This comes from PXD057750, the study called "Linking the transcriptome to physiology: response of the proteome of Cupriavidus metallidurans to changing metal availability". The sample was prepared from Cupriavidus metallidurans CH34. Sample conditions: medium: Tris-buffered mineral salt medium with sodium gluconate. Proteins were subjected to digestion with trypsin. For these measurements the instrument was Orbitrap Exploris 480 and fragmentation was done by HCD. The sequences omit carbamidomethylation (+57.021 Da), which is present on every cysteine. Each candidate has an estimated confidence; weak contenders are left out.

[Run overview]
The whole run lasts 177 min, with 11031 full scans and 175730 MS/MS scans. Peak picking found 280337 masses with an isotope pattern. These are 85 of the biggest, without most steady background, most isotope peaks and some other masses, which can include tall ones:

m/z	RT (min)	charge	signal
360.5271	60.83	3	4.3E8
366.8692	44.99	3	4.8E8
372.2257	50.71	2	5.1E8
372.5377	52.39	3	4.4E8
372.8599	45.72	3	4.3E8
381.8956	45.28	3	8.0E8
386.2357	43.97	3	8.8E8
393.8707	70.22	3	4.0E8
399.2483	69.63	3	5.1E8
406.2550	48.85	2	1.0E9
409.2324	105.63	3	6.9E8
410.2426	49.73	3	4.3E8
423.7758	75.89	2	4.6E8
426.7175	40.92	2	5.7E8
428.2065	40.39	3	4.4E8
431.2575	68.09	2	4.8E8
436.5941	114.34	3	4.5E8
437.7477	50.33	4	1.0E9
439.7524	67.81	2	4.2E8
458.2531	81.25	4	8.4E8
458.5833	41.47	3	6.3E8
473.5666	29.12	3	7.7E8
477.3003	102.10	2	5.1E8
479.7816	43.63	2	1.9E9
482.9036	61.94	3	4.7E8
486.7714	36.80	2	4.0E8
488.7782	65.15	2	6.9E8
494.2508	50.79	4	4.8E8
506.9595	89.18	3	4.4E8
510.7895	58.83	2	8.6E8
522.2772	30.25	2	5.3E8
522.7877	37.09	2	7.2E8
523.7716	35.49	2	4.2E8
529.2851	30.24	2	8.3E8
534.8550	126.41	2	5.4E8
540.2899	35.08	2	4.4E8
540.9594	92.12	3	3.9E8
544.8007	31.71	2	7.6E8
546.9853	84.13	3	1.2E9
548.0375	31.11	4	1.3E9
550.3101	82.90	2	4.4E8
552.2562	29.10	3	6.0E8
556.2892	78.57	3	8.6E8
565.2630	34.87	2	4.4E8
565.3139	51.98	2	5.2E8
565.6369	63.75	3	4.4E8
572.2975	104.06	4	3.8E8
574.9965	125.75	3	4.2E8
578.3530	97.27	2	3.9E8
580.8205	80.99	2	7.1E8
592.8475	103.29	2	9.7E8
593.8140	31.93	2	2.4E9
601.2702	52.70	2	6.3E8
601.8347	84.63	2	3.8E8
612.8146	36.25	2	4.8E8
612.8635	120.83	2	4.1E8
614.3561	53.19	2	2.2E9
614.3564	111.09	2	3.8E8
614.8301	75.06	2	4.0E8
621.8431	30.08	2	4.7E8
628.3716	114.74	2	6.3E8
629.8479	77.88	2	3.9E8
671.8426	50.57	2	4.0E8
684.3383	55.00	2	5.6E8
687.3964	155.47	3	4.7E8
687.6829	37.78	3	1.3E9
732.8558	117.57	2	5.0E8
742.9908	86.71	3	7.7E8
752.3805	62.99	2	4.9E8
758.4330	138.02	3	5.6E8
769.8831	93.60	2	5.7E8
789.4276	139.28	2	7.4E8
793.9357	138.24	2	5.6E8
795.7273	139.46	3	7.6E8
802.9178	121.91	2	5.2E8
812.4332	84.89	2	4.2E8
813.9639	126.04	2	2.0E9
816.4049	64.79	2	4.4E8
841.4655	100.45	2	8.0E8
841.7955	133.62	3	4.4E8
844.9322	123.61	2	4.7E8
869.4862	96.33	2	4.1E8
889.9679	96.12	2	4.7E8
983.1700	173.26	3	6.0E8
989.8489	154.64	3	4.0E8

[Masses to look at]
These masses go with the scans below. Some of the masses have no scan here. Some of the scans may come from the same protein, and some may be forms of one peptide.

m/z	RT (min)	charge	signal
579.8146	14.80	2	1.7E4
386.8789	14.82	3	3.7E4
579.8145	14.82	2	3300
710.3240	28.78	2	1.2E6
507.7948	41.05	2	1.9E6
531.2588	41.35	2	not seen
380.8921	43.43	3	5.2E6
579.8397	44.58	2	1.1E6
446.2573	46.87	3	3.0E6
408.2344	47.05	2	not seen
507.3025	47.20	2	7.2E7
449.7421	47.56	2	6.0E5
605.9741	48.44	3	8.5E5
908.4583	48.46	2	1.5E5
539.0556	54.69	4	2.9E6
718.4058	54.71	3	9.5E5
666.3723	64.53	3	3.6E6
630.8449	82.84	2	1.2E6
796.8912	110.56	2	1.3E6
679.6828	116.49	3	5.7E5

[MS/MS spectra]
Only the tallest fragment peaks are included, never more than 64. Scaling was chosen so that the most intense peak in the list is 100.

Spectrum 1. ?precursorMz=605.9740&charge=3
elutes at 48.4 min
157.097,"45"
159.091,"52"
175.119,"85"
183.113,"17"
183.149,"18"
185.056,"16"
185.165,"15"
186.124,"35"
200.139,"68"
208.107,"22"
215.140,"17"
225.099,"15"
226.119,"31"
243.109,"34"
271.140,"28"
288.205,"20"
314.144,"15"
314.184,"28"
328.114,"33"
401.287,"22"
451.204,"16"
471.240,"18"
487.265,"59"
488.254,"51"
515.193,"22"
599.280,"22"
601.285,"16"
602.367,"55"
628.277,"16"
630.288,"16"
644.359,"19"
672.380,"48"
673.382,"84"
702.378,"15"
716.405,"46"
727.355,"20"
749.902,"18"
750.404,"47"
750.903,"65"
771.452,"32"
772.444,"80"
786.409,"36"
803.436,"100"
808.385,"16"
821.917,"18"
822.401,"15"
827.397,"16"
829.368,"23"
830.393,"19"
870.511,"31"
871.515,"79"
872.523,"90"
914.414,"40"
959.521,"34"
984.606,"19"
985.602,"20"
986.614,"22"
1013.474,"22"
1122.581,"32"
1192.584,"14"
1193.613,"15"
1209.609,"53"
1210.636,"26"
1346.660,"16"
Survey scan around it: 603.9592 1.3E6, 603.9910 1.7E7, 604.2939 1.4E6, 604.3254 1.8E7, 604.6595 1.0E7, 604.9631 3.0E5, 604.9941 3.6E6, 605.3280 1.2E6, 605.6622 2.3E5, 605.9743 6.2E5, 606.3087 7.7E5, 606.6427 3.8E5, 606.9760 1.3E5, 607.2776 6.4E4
Putative IDs:
* GVNQAHSYGVSNNSLLR (high, 99%)
Labelled peaks: 157.097 is b2, 175.119 is y1, 271.140 is b3, 288.205 is y2, 314.144 is int NQA, 401.287 is y3, 451.204 is int NQAH, 602.367 is y5, 716.405 is y6, 786.409 is y7-NH3, 803.436 is y7, 821.917 is y15-NH3²⁺, 914.414 is b9, 959.521 is y9, 1013.474 is b10, 1122.581 is y10, 1192.584 is y11-NH3, 1209.609 is y11, 1346.660 is y12

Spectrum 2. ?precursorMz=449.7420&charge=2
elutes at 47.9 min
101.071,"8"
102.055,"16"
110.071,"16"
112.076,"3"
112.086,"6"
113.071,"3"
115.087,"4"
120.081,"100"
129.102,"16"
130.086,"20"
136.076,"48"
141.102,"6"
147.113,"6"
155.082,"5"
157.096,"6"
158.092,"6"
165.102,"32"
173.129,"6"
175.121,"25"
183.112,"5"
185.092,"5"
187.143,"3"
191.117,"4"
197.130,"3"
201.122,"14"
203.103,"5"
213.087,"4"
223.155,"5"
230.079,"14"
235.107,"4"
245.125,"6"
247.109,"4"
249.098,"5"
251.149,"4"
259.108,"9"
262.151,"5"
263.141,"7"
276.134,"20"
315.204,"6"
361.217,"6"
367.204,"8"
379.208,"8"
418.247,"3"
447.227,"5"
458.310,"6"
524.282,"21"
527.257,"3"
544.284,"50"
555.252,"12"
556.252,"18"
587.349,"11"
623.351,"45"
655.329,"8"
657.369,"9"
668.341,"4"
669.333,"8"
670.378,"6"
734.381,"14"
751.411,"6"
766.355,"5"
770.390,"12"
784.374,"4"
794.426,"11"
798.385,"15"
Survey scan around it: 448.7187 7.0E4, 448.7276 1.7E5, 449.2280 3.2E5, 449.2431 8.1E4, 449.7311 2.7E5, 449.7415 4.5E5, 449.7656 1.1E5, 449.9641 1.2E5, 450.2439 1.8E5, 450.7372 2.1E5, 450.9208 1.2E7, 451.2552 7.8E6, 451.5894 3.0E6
Putative IDs:
* FQVYVSR (high, 99%)
Labelled peaks: 101.071 is immonium Q, 112.086 is immonium R-NH3, 120.081 is immonium F, 136.076 is immonium Y, 158.092 is y1-NH3, 175.121 is y1, 245.125 is y2-NH3, 259.108 is b2-NH3, 262.151 is y2, 263.141 is int VY, 276.134 is b2, 361.217 is y3, 367.204 is y6-H2O²⁺, 524.282 is y4, 623.351 is y5, 734.381 is y6-NH3, 751.411 is y6

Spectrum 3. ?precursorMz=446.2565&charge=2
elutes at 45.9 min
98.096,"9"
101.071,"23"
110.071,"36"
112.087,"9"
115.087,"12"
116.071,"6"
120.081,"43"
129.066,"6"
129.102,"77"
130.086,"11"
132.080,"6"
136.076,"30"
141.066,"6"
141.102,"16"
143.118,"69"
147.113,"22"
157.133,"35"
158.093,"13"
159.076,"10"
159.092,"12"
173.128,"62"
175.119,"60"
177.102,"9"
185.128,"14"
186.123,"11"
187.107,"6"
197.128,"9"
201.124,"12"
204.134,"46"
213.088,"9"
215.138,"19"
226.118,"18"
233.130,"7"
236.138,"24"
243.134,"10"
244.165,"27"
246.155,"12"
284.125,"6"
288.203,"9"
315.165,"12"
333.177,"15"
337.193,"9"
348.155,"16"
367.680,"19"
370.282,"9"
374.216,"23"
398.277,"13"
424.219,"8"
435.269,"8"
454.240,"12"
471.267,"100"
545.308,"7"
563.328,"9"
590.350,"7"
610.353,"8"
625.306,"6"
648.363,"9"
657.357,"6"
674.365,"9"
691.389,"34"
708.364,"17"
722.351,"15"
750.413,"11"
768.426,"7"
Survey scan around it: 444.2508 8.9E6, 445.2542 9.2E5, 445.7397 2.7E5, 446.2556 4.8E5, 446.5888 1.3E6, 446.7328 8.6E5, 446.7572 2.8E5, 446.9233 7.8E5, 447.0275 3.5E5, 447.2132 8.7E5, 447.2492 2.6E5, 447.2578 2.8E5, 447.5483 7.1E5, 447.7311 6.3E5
Putative IDs:
* TVQQFLR (fairly high, 90%)
Labelled peaks: 101.071 is immonium Q, 112.087 is immonium R-NH3, 120.081 is immonium F, 158.093 is y1-NH3, 173.128 is a2, 175.119 is y1, 201.124 is b2, 288.203 is y2, 435.269 is y3, 563.328 is y4, 674.365 is y5-NH3, 691.389 is y5

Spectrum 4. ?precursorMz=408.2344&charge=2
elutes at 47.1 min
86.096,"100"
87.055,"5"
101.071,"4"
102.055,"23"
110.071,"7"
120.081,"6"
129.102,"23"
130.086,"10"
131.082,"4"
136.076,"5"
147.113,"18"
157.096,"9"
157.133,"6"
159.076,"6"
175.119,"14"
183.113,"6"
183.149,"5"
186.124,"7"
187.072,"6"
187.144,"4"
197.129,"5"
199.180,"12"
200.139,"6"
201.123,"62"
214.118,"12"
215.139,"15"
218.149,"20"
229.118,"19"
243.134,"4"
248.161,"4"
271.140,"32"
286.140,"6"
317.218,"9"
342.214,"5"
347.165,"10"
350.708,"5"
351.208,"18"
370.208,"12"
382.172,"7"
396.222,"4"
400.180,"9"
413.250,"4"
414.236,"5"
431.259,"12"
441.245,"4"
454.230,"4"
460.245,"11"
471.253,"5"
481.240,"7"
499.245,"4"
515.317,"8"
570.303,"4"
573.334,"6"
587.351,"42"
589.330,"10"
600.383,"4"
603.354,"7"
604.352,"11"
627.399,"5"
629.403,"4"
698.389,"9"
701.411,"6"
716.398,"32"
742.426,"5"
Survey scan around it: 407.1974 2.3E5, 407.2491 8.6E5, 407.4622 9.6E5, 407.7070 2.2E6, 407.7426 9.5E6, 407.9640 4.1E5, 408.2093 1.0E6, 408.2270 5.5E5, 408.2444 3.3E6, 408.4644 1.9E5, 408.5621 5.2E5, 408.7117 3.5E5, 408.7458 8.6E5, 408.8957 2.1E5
Putative IDs:
* VEGVNVAK (high, 99%)
Labelled peaks: 87.055 is immonium N, 102.055 is immonium E, 129.102 is y1-H2O, 130.086 is y1-NH3, 147.113 is y1, 200.139 is y2-H2O, 201.123 is a2, 218.149 is y2, 229.118 is b2, 271.140 is int GVN, 286.140 is b3, 317.218 is y3, 370.208 is int GVNV, 400.180 is int EGVN, 413.250 is y4-H2O, 414.236 is y4-NH3, 431.259 is y4, 471.253 is a5, 481.240 is b5-H2O, 499.245 is b5, 587.351 is y6, 698.389 is y7-H2O, 716.398 is y7

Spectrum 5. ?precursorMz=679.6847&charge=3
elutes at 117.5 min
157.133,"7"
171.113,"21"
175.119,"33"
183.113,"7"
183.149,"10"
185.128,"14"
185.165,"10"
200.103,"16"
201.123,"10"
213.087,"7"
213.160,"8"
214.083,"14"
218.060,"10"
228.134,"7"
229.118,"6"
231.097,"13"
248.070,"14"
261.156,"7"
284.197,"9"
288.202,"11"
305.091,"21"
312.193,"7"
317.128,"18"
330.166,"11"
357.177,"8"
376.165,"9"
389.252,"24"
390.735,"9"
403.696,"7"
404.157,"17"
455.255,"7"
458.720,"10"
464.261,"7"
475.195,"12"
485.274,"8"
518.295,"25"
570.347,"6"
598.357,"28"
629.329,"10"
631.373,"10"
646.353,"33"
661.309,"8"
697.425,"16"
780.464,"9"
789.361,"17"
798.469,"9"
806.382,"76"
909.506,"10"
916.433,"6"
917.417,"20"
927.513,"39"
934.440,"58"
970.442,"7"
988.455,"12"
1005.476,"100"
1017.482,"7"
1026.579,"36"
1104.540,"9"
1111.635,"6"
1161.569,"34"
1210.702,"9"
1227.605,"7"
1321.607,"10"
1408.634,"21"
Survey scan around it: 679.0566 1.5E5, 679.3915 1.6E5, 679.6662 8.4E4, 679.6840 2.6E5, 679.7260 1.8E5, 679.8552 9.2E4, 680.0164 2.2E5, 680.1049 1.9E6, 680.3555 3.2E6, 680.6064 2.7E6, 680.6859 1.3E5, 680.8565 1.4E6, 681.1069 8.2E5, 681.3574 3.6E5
Putative IDs:
* AVEAQPITPLDLGAWQGDR (fairly high, 90%)
Labelled peaks: 171.113 is b2, 175.119 is y1, 661.309 is y5, 789.361 is y7, 1017.482 is y9, 1227.605 is y11

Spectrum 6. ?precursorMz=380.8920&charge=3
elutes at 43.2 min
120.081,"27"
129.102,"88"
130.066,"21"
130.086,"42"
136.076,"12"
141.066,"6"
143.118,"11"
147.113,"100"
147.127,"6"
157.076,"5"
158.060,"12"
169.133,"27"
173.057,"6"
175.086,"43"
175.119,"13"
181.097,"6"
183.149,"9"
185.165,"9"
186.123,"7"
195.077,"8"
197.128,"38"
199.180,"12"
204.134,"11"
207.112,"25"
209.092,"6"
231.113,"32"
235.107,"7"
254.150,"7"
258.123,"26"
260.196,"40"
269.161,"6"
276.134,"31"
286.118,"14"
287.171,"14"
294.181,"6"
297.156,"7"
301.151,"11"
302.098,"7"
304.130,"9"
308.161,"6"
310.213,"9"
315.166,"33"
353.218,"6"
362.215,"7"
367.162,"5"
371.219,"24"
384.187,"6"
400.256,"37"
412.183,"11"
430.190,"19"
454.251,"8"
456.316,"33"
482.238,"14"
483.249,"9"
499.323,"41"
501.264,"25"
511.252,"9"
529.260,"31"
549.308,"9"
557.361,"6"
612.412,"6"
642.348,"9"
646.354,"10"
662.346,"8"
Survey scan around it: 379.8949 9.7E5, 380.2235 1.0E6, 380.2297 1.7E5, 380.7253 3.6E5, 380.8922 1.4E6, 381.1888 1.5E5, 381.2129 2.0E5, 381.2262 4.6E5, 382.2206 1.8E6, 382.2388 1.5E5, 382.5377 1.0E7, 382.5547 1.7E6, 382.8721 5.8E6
Putative IDs:
* KGDEVIVLT(-h2o)GK (fairly high, 90%)
Labelled peaks: 129.102 is y1-H2O, 130.086 is y1-NH3, 147.113 is y1, 186.123 is b2, 204.134 is y2, 254.150 is int LT(-h2o)G, 269.161 is y3-H2O, 287.171 is y3, 301.151 is b3, 302.098 is int GDE, 353.218 is int VLT(-h2o)G, 400.256 is y4, 412.183 is b4-H2O, 430.190 is b4, 499.323 is y5, 501.264 is a5, 511.252 is b5-H2O, 529.260 is b5, 612.412 is y6, 642.348 is b6

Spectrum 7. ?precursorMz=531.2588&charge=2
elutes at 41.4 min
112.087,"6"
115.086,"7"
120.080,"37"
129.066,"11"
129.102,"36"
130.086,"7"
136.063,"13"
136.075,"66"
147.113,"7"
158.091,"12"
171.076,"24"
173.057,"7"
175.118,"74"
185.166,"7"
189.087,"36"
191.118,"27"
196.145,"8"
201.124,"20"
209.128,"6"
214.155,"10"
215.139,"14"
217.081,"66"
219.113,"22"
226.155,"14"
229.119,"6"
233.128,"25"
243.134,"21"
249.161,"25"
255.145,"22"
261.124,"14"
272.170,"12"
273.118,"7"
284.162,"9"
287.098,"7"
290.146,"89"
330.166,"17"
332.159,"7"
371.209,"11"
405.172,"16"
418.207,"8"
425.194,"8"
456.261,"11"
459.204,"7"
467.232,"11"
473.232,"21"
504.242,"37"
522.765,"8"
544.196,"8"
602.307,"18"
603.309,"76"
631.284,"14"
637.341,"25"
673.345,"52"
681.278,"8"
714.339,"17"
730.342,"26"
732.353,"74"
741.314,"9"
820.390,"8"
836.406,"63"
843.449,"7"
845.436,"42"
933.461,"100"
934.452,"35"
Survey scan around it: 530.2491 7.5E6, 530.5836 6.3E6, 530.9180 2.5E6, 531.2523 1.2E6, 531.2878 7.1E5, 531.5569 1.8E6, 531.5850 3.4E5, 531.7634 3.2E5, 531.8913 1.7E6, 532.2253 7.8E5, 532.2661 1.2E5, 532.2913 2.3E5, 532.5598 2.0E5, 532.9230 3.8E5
Putative IDs:
* TDLEVVDDR (high, 99%)
Labelled peaks: 112.087 is immonium R-NH3, 158.091 is y1-NH3, 175.118 is y1, 189.087 is a2, 217.081 is b2, 273.118 is y2-NH3, 290.146 is y2, 330.166 is b3, 405.172 is y3, 459.204 is b4, 504.242 is y4, 603.309 is y5, 714.339 is y6-H2O, 732.353 is y6, 845.436 is y7

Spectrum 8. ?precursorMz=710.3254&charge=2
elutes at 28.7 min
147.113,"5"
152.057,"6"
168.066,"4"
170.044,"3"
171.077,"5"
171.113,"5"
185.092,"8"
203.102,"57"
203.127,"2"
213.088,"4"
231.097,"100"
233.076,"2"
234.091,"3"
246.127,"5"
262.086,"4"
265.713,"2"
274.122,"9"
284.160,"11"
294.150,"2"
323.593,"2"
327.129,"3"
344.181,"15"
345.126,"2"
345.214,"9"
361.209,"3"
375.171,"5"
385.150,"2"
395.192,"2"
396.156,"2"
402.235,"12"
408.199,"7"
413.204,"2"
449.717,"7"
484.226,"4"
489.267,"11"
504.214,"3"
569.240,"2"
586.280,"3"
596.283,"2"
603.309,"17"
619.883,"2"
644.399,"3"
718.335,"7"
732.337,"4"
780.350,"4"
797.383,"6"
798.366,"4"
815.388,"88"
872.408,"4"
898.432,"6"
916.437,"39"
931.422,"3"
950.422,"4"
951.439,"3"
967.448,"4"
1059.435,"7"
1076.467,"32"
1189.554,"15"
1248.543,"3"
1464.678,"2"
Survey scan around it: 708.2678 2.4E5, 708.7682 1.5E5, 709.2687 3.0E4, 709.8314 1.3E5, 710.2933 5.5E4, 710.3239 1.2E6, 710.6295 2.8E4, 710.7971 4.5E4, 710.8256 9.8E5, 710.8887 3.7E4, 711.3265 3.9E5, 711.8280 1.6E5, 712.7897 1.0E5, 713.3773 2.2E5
Putative IDs:
* TELCTPDNSGPTK (high, 99%)
Labelled peaks: 147.113 is y1, 203.102 is a2, 213.088 is b2-H2O, 231.097 is b2, 234.091 is int CT-CO, 246.127 is int LC-CO, 262.086 is int CT, 274.122 is int LC, 327.129 is int PDN, 344.181 is b3, 345.214 is y3, 375.171 is int LCT, 402.235 is y4, 408.199 is y8²⁺, 449.717 is y9-H2O²⁺, 489.267 is y5, 504.214 is b4, 586.280 is y6-NH3, 603.309 is y6, 718.335 is y7, 797.383 is y8-H2O, 798.366 is y8-NH3, 815.388 is y8, 898.432 is y9-H2O, 916.437 is y9, 1059.435 is y10-NH3, 1076.467 is y10, 1189.554 is y11

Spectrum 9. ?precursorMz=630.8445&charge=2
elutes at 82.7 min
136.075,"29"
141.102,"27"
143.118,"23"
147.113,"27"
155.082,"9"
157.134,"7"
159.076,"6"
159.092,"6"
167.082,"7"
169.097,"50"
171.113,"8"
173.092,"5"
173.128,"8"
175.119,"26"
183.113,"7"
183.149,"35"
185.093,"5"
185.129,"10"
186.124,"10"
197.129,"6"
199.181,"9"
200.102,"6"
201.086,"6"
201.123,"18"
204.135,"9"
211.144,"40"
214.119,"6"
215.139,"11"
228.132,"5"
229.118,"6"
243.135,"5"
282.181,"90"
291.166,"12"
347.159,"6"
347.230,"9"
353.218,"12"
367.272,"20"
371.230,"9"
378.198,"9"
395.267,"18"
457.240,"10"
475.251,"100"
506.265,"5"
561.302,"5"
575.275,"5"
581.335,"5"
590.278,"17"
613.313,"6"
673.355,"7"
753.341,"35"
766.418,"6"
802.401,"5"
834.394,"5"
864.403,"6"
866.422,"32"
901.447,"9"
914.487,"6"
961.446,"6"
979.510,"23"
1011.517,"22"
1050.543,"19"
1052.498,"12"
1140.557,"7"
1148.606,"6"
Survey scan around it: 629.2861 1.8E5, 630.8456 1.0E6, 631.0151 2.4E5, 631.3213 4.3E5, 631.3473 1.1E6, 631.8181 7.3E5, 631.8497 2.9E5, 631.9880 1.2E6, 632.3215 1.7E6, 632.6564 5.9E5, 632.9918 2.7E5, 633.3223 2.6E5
Putative IDs:
* LPALIYDPSSGK (high, 99%)
Labelled peaks: 136.075 is immonium Y, 141.102 is int PA-CO, 147.113 is y1, 157.134 is int AL-CO, 167.082 is int PS-H2O, 169.097 is int PA, 183.149 is a2, 185.093 is int PS, 185.129 is int AL, 186.124 is y2-H2O, 204.135 is y2, 211.144 is b2, 282.181 is b3, 291.166 is y3, 367.272 is a4, 378.198 is y4, 395.267 is b4, 457.240 is y5-H2O, 475.251 is y5, 590.278 is y6, 673.355 is int PALIYD, 753.341 is y7, 866.422 is y8, 979.510 is y9, 1050.543 is y10

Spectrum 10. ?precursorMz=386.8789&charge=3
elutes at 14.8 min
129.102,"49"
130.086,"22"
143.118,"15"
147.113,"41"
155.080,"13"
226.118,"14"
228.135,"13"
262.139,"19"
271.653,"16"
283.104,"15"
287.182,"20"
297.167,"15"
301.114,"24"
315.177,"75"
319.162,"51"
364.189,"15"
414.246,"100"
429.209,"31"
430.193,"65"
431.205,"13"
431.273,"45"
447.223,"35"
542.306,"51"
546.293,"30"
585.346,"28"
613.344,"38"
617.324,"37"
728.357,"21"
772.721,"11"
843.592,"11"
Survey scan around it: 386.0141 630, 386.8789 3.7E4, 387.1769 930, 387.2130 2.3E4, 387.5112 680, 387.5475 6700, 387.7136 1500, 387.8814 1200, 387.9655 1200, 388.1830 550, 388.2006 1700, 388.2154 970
Putative IDs:
* RGTVQAVQGDK (high, 99%)
Labelled peaks: 129.102 is y1-H2O, 130.086 is y1-NH3, 147.113 is y1, 228.135 is int VQ, 262.139 is y2, 271.653 is b5²⁺, 287.182 is a3, 297.167 is b3-H2O, 301.114 is int QGD, 315.177 is b3, 319.162 is y3, 364.189 is y7-H2O²⁺, 414.246 is b4, 429.209 is y4-H2O, 430.193 is y4-NH3, 447.223 is y4, 542.306 is b5, 546.293 is y5, 585.346 is a6, 613.344 is b6, 617.324 is y6, 728.357 is y7-NH3

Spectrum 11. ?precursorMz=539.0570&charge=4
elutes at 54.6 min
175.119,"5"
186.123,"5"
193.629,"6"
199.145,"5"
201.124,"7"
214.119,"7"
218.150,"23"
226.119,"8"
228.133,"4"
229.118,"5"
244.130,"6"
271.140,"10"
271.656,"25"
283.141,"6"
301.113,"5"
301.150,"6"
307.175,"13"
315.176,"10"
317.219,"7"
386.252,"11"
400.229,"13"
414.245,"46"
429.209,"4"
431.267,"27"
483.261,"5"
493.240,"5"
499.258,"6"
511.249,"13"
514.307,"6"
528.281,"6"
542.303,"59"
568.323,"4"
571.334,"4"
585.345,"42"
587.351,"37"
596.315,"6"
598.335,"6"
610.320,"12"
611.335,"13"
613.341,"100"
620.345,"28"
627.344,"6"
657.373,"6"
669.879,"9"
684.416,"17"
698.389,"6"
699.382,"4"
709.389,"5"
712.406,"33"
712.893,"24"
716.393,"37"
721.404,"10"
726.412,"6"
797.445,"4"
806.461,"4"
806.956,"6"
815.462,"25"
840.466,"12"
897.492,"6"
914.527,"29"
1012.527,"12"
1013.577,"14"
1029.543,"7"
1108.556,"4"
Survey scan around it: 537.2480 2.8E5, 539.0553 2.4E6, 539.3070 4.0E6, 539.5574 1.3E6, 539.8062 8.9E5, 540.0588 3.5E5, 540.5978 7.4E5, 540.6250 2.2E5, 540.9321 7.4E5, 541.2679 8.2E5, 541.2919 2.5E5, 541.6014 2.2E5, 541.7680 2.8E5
Relative to scan 10, the neutral mass is about 994.58 Da heavier. Shared peaks include that scan's b3, b4, b5, b5²⁺ and b6.
Putative IDs:
* RGTVQAVQGDKVVVEGVNVAK (high, 99%)
Labelled peaks: 186.123 is int VN-CO, 199.145 is int VV, 201.124 is y2-NH3, 214.119 is int VN, 218.150 is y2, 228.133 is int VQ, 229.118 is int VE, 244.130 is int DK, 271.140 is int GVN, 271.656 is b5²⁺, 301.113 is int QGD, 301.150 is int GDK, 307.175 is b6²⁺, 315.176 is b3, 317.219 is y3, 386.252 is a4, 414.245 is b4, 429.209 is int QGDK, 431.267 is y4, 514.307 is a5, 542.303 is b5, 585.345 is a6, 587.351 is y6, 596.315 is b6-NH3, 611.335 is b12-H2O²⁺, 613.341 is b6, 620.345 is b12²⁺, 657.373 is y13²⁺, 669.879 is b13²⁺, 684.416 is a7, 698.389 is y7-H2O, 712.406 is b7, 712.893 is y14-NH3²⁺, 716.393 is y7, 721.404 is y14²⁺, 797.445 is y8-H2O, 806.461 is y16²⁺, 806.956 is y16²⁺ M+1, 815.462 is y8, 840.466 is b8, 897.492 is b9, 914.527 is y9, 1012.527 is b10

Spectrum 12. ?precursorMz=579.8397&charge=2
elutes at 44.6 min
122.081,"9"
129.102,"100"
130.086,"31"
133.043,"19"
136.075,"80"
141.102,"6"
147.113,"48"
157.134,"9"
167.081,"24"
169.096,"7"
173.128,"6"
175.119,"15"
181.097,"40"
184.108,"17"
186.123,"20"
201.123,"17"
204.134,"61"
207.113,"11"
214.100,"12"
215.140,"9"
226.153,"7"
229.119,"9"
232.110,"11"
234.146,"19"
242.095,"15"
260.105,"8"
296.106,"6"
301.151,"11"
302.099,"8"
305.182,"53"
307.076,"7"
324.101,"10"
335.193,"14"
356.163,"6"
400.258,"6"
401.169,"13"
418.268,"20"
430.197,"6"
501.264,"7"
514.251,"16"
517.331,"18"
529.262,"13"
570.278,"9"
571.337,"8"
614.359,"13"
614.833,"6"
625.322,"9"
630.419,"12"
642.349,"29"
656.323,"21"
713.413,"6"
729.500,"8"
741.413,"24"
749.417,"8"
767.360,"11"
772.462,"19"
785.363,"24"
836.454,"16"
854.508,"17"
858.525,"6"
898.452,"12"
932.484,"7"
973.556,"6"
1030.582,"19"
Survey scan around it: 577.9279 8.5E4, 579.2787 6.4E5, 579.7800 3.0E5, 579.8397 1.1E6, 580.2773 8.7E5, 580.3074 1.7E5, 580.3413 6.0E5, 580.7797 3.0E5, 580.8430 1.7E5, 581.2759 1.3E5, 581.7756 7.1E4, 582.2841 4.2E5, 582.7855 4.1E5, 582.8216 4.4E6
Relative to scan 6, this peptide measures about 18.01 Da heavier. The peaks in common include scan 6's b2, b3, b4, b5, b6, y1 and y2. Shifted by that mass: that scan's y3 to 305.182, y4 to 418.268, y5 to 517.331, y6 to 630.419.
Putative IDs:
* KGDEVIVLTGK (high, 99%)
Labelled peaks: 129.102 is y1-H2O, 130.086 is y1-NH3, 147.113 is y1, 169.096 is b2-NH3, 186.123 is b2, 204.134 is y2, 301.151 is b3, 302.099 is int GDE, 305.182 is y3, 400.258 is y4-H2O, 401.169 is int GDEV, 418.268 is y4, 430.197 is b4, 501.264 is a5, 517.331 is y5, 529.262 is b5, 571.337 is precursor-NH3²⁺, 625.322 is b6-NH3, 630.419 is y6, 642.349 is b6, 729.500 is y7, 741.413 is b7, 854.508 is b8, 858.525 is y8, 973.556 is y9, 1030.582 is y10
Another precursor seems to contribute: QMIESSFTSK, 2+, precursor 579.28. Ions: 234.146 is y2, 260.105 is b2, 335.193 is y3, 656.323 is y6, 785.363 is y7, 898.452 is y8

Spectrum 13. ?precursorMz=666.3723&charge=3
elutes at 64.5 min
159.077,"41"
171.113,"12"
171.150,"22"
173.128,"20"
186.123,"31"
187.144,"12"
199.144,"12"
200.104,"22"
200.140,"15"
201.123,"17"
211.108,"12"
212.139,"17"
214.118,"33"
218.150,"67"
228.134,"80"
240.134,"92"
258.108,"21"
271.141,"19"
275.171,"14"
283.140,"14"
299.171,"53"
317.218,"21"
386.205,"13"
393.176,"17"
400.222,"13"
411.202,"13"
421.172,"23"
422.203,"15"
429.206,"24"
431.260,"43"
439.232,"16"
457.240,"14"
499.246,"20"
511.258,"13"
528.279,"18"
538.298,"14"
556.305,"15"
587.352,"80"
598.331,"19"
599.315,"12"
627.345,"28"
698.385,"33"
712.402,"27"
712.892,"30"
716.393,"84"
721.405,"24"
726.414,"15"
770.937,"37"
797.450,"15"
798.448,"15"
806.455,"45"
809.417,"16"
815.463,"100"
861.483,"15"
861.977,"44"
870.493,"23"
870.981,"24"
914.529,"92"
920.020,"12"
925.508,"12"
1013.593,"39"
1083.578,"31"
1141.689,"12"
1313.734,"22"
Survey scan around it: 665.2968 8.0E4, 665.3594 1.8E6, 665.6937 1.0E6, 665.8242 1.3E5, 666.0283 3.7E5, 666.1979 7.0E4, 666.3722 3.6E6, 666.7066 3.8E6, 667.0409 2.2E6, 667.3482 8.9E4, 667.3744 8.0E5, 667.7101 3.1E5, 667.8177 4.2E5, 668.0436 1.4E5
Against scan 11, this peptide measures about 156.10 Da lighter. The peaks in common include that scan's y3, y4, y6, y7, y8, y9, y14²⁺ and y16²⁺. Shifted by that mass: scan 11's b3 to 159.077 (b2 here), b5 to 386.205 (b4 here), b6 to 457.240 (b5 here), b7 to 556.305 (b6 here).
Putative IDs:
* GTVQAVQGDKVVVEGVNVAK (high, 99%)
Labelled peaks: 159.077 is b2, 171.113 is int AV, 171.150 is int VV-CO, 186.123 is int VN-CO, 199.144 is int VV, 200.104 is int QA, 200.140 is y2-H2O, 201.123 is y2-NH3, 214.118 is int VN, 218.150 is y2, 228.134 is int VQ, 240.134 is b3-H2O, 271.141 is int GVN, 299.171 is int VQA, 317.218 is y3, 386.205 is b4, 400.222 is int TVQA, 429.206 is int QGDK, 431.260 is y4, 439.232 is b5-H2O, 457.240 is b5, 538.298 is b6-H2O, 556.305 is b6, 587.352 is y6, 698.385 is y7-H2O, 712.402 is y14-H2O²⁺, 712.892 is y14-NH3²⁺, 716.393 is y7, 721.405 is y14²⁺, 770.937 is y15²⁺, 797.450 is y8-H2O, 798.448 is y8-H2O M+1, 806.455 is y16²⁺, 815.463 is y8, 861.483 is y17-H2O²⁺, 861.977 is y17-NH3²⁺, 870.493 is y17²⁺, 914.529 is y9, 920.020 is y18²⁺, 1013.593 is y10, 1083.578 is b11, 1141.689 is y11, 1313.734 is y13

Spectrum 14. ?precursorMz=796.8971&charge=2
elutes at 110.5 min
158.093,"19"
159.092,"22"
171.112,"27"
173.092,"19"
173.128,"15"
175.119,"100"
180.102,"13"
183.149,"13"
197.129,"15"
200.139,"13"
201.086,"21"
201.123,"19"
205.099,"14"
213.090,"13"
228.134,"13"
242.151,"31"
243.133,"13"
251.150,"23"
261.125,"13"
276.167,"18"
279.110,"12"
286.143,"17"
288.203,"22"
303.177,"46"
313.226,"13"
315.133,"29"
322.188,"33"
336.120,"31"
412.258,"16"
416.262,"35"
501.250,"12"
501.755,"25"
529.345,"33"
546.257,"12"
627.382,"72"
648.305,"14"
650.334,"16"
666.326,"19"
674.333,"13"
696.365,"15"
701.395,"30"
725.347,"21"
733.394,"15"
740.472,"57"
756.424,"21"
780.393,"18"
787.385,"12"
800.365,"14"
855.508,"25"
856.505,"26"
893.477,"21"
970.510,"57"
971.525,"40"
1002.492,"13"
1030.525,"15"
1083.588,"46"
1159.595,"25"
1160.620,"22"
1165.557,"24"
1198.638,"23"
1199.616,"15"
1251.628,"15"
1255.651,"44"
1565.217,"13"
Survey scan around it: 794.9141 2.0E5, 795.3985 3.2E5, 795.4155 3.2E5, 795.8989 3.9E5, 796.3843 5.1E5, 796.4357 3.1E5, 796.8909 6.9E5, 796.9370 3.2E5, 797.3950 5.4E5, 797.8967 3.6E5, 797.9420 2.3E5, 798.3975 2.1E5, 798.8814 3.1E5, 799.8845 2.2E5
Putative IDs:
* SSYGDIDDLPLELR (high, 99%)
Labelled peaks: 158.093 is y1-NH3, 175.119 is y1, 288.203 is y2, 336.120 is int YGD, 627.382 is y5, 740.472 is y6, 855.508 is y7, 856.505 is y7 M+1, 970.510 is y8, 1083.588 is y9, 1198.638 is y10, 1255.651 is y11

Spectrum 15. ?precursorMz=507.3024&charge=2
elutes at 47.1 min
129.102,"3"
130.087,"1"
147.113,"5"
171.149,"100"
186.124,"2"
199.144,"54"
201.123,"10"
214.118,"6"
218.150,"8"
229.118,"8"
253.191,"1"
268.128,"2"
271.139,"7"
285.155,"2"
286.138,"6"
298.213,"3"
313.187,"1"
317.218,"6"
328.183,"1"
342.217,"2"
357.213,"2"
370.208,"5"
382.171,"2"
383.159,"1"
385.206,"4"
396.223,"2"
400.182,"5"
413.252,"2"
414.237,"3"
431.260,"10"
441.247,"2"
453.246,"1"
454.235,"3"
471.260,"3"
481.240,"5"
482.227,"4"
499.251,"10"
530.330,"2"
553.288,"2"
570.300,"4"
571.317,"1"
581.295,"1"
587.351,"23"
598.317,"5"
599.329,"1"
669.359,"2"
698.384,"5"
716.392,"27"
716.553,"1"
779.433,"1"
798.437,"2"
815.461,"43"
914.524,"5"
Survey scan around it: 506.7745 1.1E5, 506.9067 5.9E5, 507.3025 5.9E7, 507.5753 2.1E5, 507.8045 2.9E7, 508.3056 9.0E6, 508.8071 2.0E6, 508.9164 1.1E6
Compared with scan 4, the neutral mass is about 198.14 Da heavier. Recurring here: scan 4's y1, y2, y3, y4, y6 and y7.
Putative IDs:
* VVVEGVNVAK (high, 99%)
Labelled peaks: 129.102 is y1-H2O, 130.087 is y1-NH3, 147.113 is y1, 171.149 is a2, 186.124 is int VN-CO, 199.144 is b2, 201.123 is y2-NH3, 214.118 is int VN, 218.150 is y2, 229.118 is int VE, 268.128 is int VEG-H2O, 271.139 is int GVN, 285.155 is int NVA, 286.138 is int VEG, 298.213 is b3, 313.187 is int VNV, 317.218 is y3, 328.183 is int VVE, 370.208 is int GVNV, 385.206 is int VVEG, 400.182 is int EGVN, 413.252 is y4-H2O, 414.237 is y4-NH3, 431.260 is y4, 530.330 is y5, 587.351 is y6, 698.384 is y7-H2O, 716.392 is y7, 779.433 is b8-NH3, 798.437 is y8-NH3, 815.461 is y8, 914.524 is y9

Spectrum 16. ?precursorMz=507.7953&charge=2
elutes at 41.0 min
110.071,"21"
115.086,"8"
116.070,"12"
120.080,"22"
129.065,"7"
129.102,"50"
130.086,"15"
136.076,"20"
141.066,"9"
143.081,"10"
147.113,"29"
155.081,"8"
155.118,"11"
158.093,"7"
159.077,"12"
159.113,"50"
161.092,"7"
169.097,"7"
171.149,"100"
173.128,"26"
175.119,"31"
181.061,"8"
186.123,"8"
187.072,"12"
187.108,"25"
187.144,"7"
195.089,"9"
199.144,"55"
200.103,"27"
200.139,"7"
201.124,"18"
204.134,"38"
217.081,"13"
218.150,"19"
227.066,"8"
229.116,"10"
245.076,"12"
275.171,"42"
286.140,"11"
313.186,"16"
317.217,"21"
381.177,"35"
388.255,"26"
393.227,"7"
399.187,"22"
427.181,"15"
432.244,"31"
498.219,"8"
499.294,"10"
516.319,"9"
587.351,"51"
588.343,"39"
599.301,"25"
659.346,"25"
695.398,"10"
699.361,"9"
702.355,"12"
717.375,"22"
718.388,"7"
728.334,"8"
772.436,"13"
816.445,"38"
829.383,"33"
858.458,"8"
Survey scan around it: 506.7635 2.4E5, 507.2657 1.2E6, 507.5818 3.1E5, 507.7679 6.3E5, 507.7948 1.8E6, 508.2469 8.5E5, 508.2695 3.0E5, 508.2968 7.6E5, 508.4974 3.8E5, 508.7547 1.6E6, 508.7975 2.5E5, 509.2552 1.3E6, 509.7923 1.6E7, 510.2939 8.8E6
Against scan 15, the neutral mass is about 0.99 Da heavier. Recurring here: scan 15's b2, y1, y2 and y3. Moved by the same mass: scan 15's y4 to 432.244, y7 to 717.375, y8 to 816.445.
Putative IDs:
* VVVEGVN(deam)VAK (high, 99%)
Labelled peaks: 129.102 is y1-H2O, 130.086 is y1-NH3, 147.113 is y1, 171.149 is a2, 199.144 is b2, 200.139 is y2-H2O, 201.124 is y2-NH3, 218.150 is y2, 286.140 is int VEG, 317.217 is y3, 432.244 is y4, 699.361 is y7-H2O, 717.375 is y7, 816.445 is y8

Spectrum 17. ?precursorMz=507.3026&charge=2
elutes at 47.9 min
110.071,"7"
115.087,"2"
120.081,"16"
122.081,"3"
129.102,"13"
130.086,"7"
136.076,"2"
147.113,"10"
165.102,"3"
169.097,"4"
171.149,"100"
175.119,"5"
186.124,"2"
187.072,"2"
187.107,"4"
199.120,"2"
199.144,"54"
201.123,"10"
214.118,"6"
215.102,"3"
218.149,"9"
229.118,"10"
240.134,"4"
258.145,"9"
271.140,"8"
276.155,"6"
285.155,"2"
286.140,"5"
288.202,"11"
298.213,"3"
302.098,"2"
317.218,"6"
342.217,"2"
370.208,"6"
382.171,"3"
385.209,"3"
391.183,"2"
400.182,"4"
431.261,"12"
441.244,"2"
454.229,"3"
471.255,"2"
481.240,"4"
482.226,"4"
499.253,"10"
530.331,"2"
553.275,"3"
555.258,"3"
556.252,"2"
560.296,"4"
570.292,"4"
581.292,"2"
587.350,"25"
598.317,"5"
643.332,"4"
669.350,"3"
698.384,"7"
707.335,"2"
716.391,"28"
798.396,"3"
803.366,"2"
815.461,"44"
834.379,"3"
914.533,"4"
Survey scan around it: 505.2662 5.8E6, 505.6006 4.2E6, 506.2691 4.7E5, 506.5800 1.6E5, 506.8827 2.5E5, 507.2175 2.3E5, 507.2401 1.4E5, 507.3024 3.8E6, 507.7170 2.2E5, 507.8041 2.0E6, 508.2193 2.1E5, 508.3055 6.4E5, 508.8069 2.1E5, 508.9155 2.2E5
The same precursor as scan 15. The peaks in common include scan 15's y2, y3, y4, y5, y6, y7, y8 and y9.
Putative IDs:
* VVVEGVNVAK (high, 99%)
Labelled peaks: 129.102 is y1-H2O, 130.086 is y1-NH3, 147.113 is y1, 171.149 is a2, 186.124 is int VN-CO, 187.072 is int EG, 199.144 is b2, 201.123 is y2-NH3, 214.118 is int VN, 218.149 is y2, 229.118 is int VE, 271.140 is int GVN, 285.155 is int NVA, 286.140 is int VEG, 298.213 is b3, 317.218 is y3, 370.208 is int GVNV, 385.209 is int VVEG, 400.182 is int EGVN, 431.261 is y4, 530.331 is y5, 587.350 is y6, 698.384 is y7-H2O, 716.391 is y7, 815.461 is y8, 914.533 is y9

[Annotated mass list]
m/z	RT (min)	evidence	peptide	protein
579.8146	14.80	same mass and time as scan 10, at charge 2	RGTVQAVQGDK	rplX
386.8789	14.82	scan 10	RGTVQAVQGDK	rplX
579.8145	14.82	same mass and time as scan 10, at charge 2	RGTVQAVQGDK	rplX
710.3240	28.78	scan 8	TELCTPDNSGPTK	Uncharacterized protein (Q1LJH1)
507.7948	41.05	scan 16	VVVEGVN(deam)VAK	rplX
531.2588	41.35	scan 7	TDLEVVDDR	Uncharacterized protein (Q1LJH1)
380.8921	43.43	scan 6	KGDEVIVLT(-h2o)GK	rplX
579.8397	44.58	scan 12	KGDEVIVLTGK	rplX
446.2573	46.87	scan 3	TVQQFLR	Uncharacterized protein (Q1LJH1)
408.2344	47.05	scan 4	VEGVNVAK	rplX
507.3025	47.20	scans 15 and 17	VVVEGVNVAK	rplX
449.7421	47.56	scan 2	FQVYVSR	Uncharacterized protein (Q1LJH1)
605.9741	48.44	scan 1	GVNQAHSYGVSNNSLLR	Uncharacterized protein (Q1LJH1)
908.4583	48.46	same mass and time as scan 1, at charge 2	GVNQAHSYGVSNNSLLR	Uncharacterized protein (Q1LJH1)
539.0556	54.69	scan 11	RGTVQAVQGDKVVVEGVNVAK	rplX
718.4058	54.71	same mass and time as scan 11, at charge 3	RGTVQAVQGDKVVVEGVNVAK	rplX
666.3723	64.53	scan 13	GTVQAVQGDKVVVEGVNVAK	rplX
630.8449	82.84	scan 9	LPALIYDPSSGK	Uncharacterized protein (Q1LJH1)
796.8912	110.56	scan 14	SSYGDIDDLPLELR	Uncharacterized protein (Q1LJH1)
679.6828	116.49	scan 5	AVEAQPITPLDLGAWQGDR	Uncharacterized protein (Q1LJH1)

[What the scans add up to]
- Scans 1, 2, 3, 5, 7, 8, 9 and 14: 8 peptides of Uncharacterized protein (Rmet_2832, Q1LJH1). These scans cover residues 2-20, 29-49, 134-145, 186-198, 215-221, 244-252 and 292-308 of its 387 residues.
- Scans 4, 6, 10, 11, 12, 13, 15, 16 and 17: 6 peptides of Large ribosomal subunit protein uL24 (rplX, Q1LI48). These scans cover residues 6-16 and 21-41 of its 102 residues.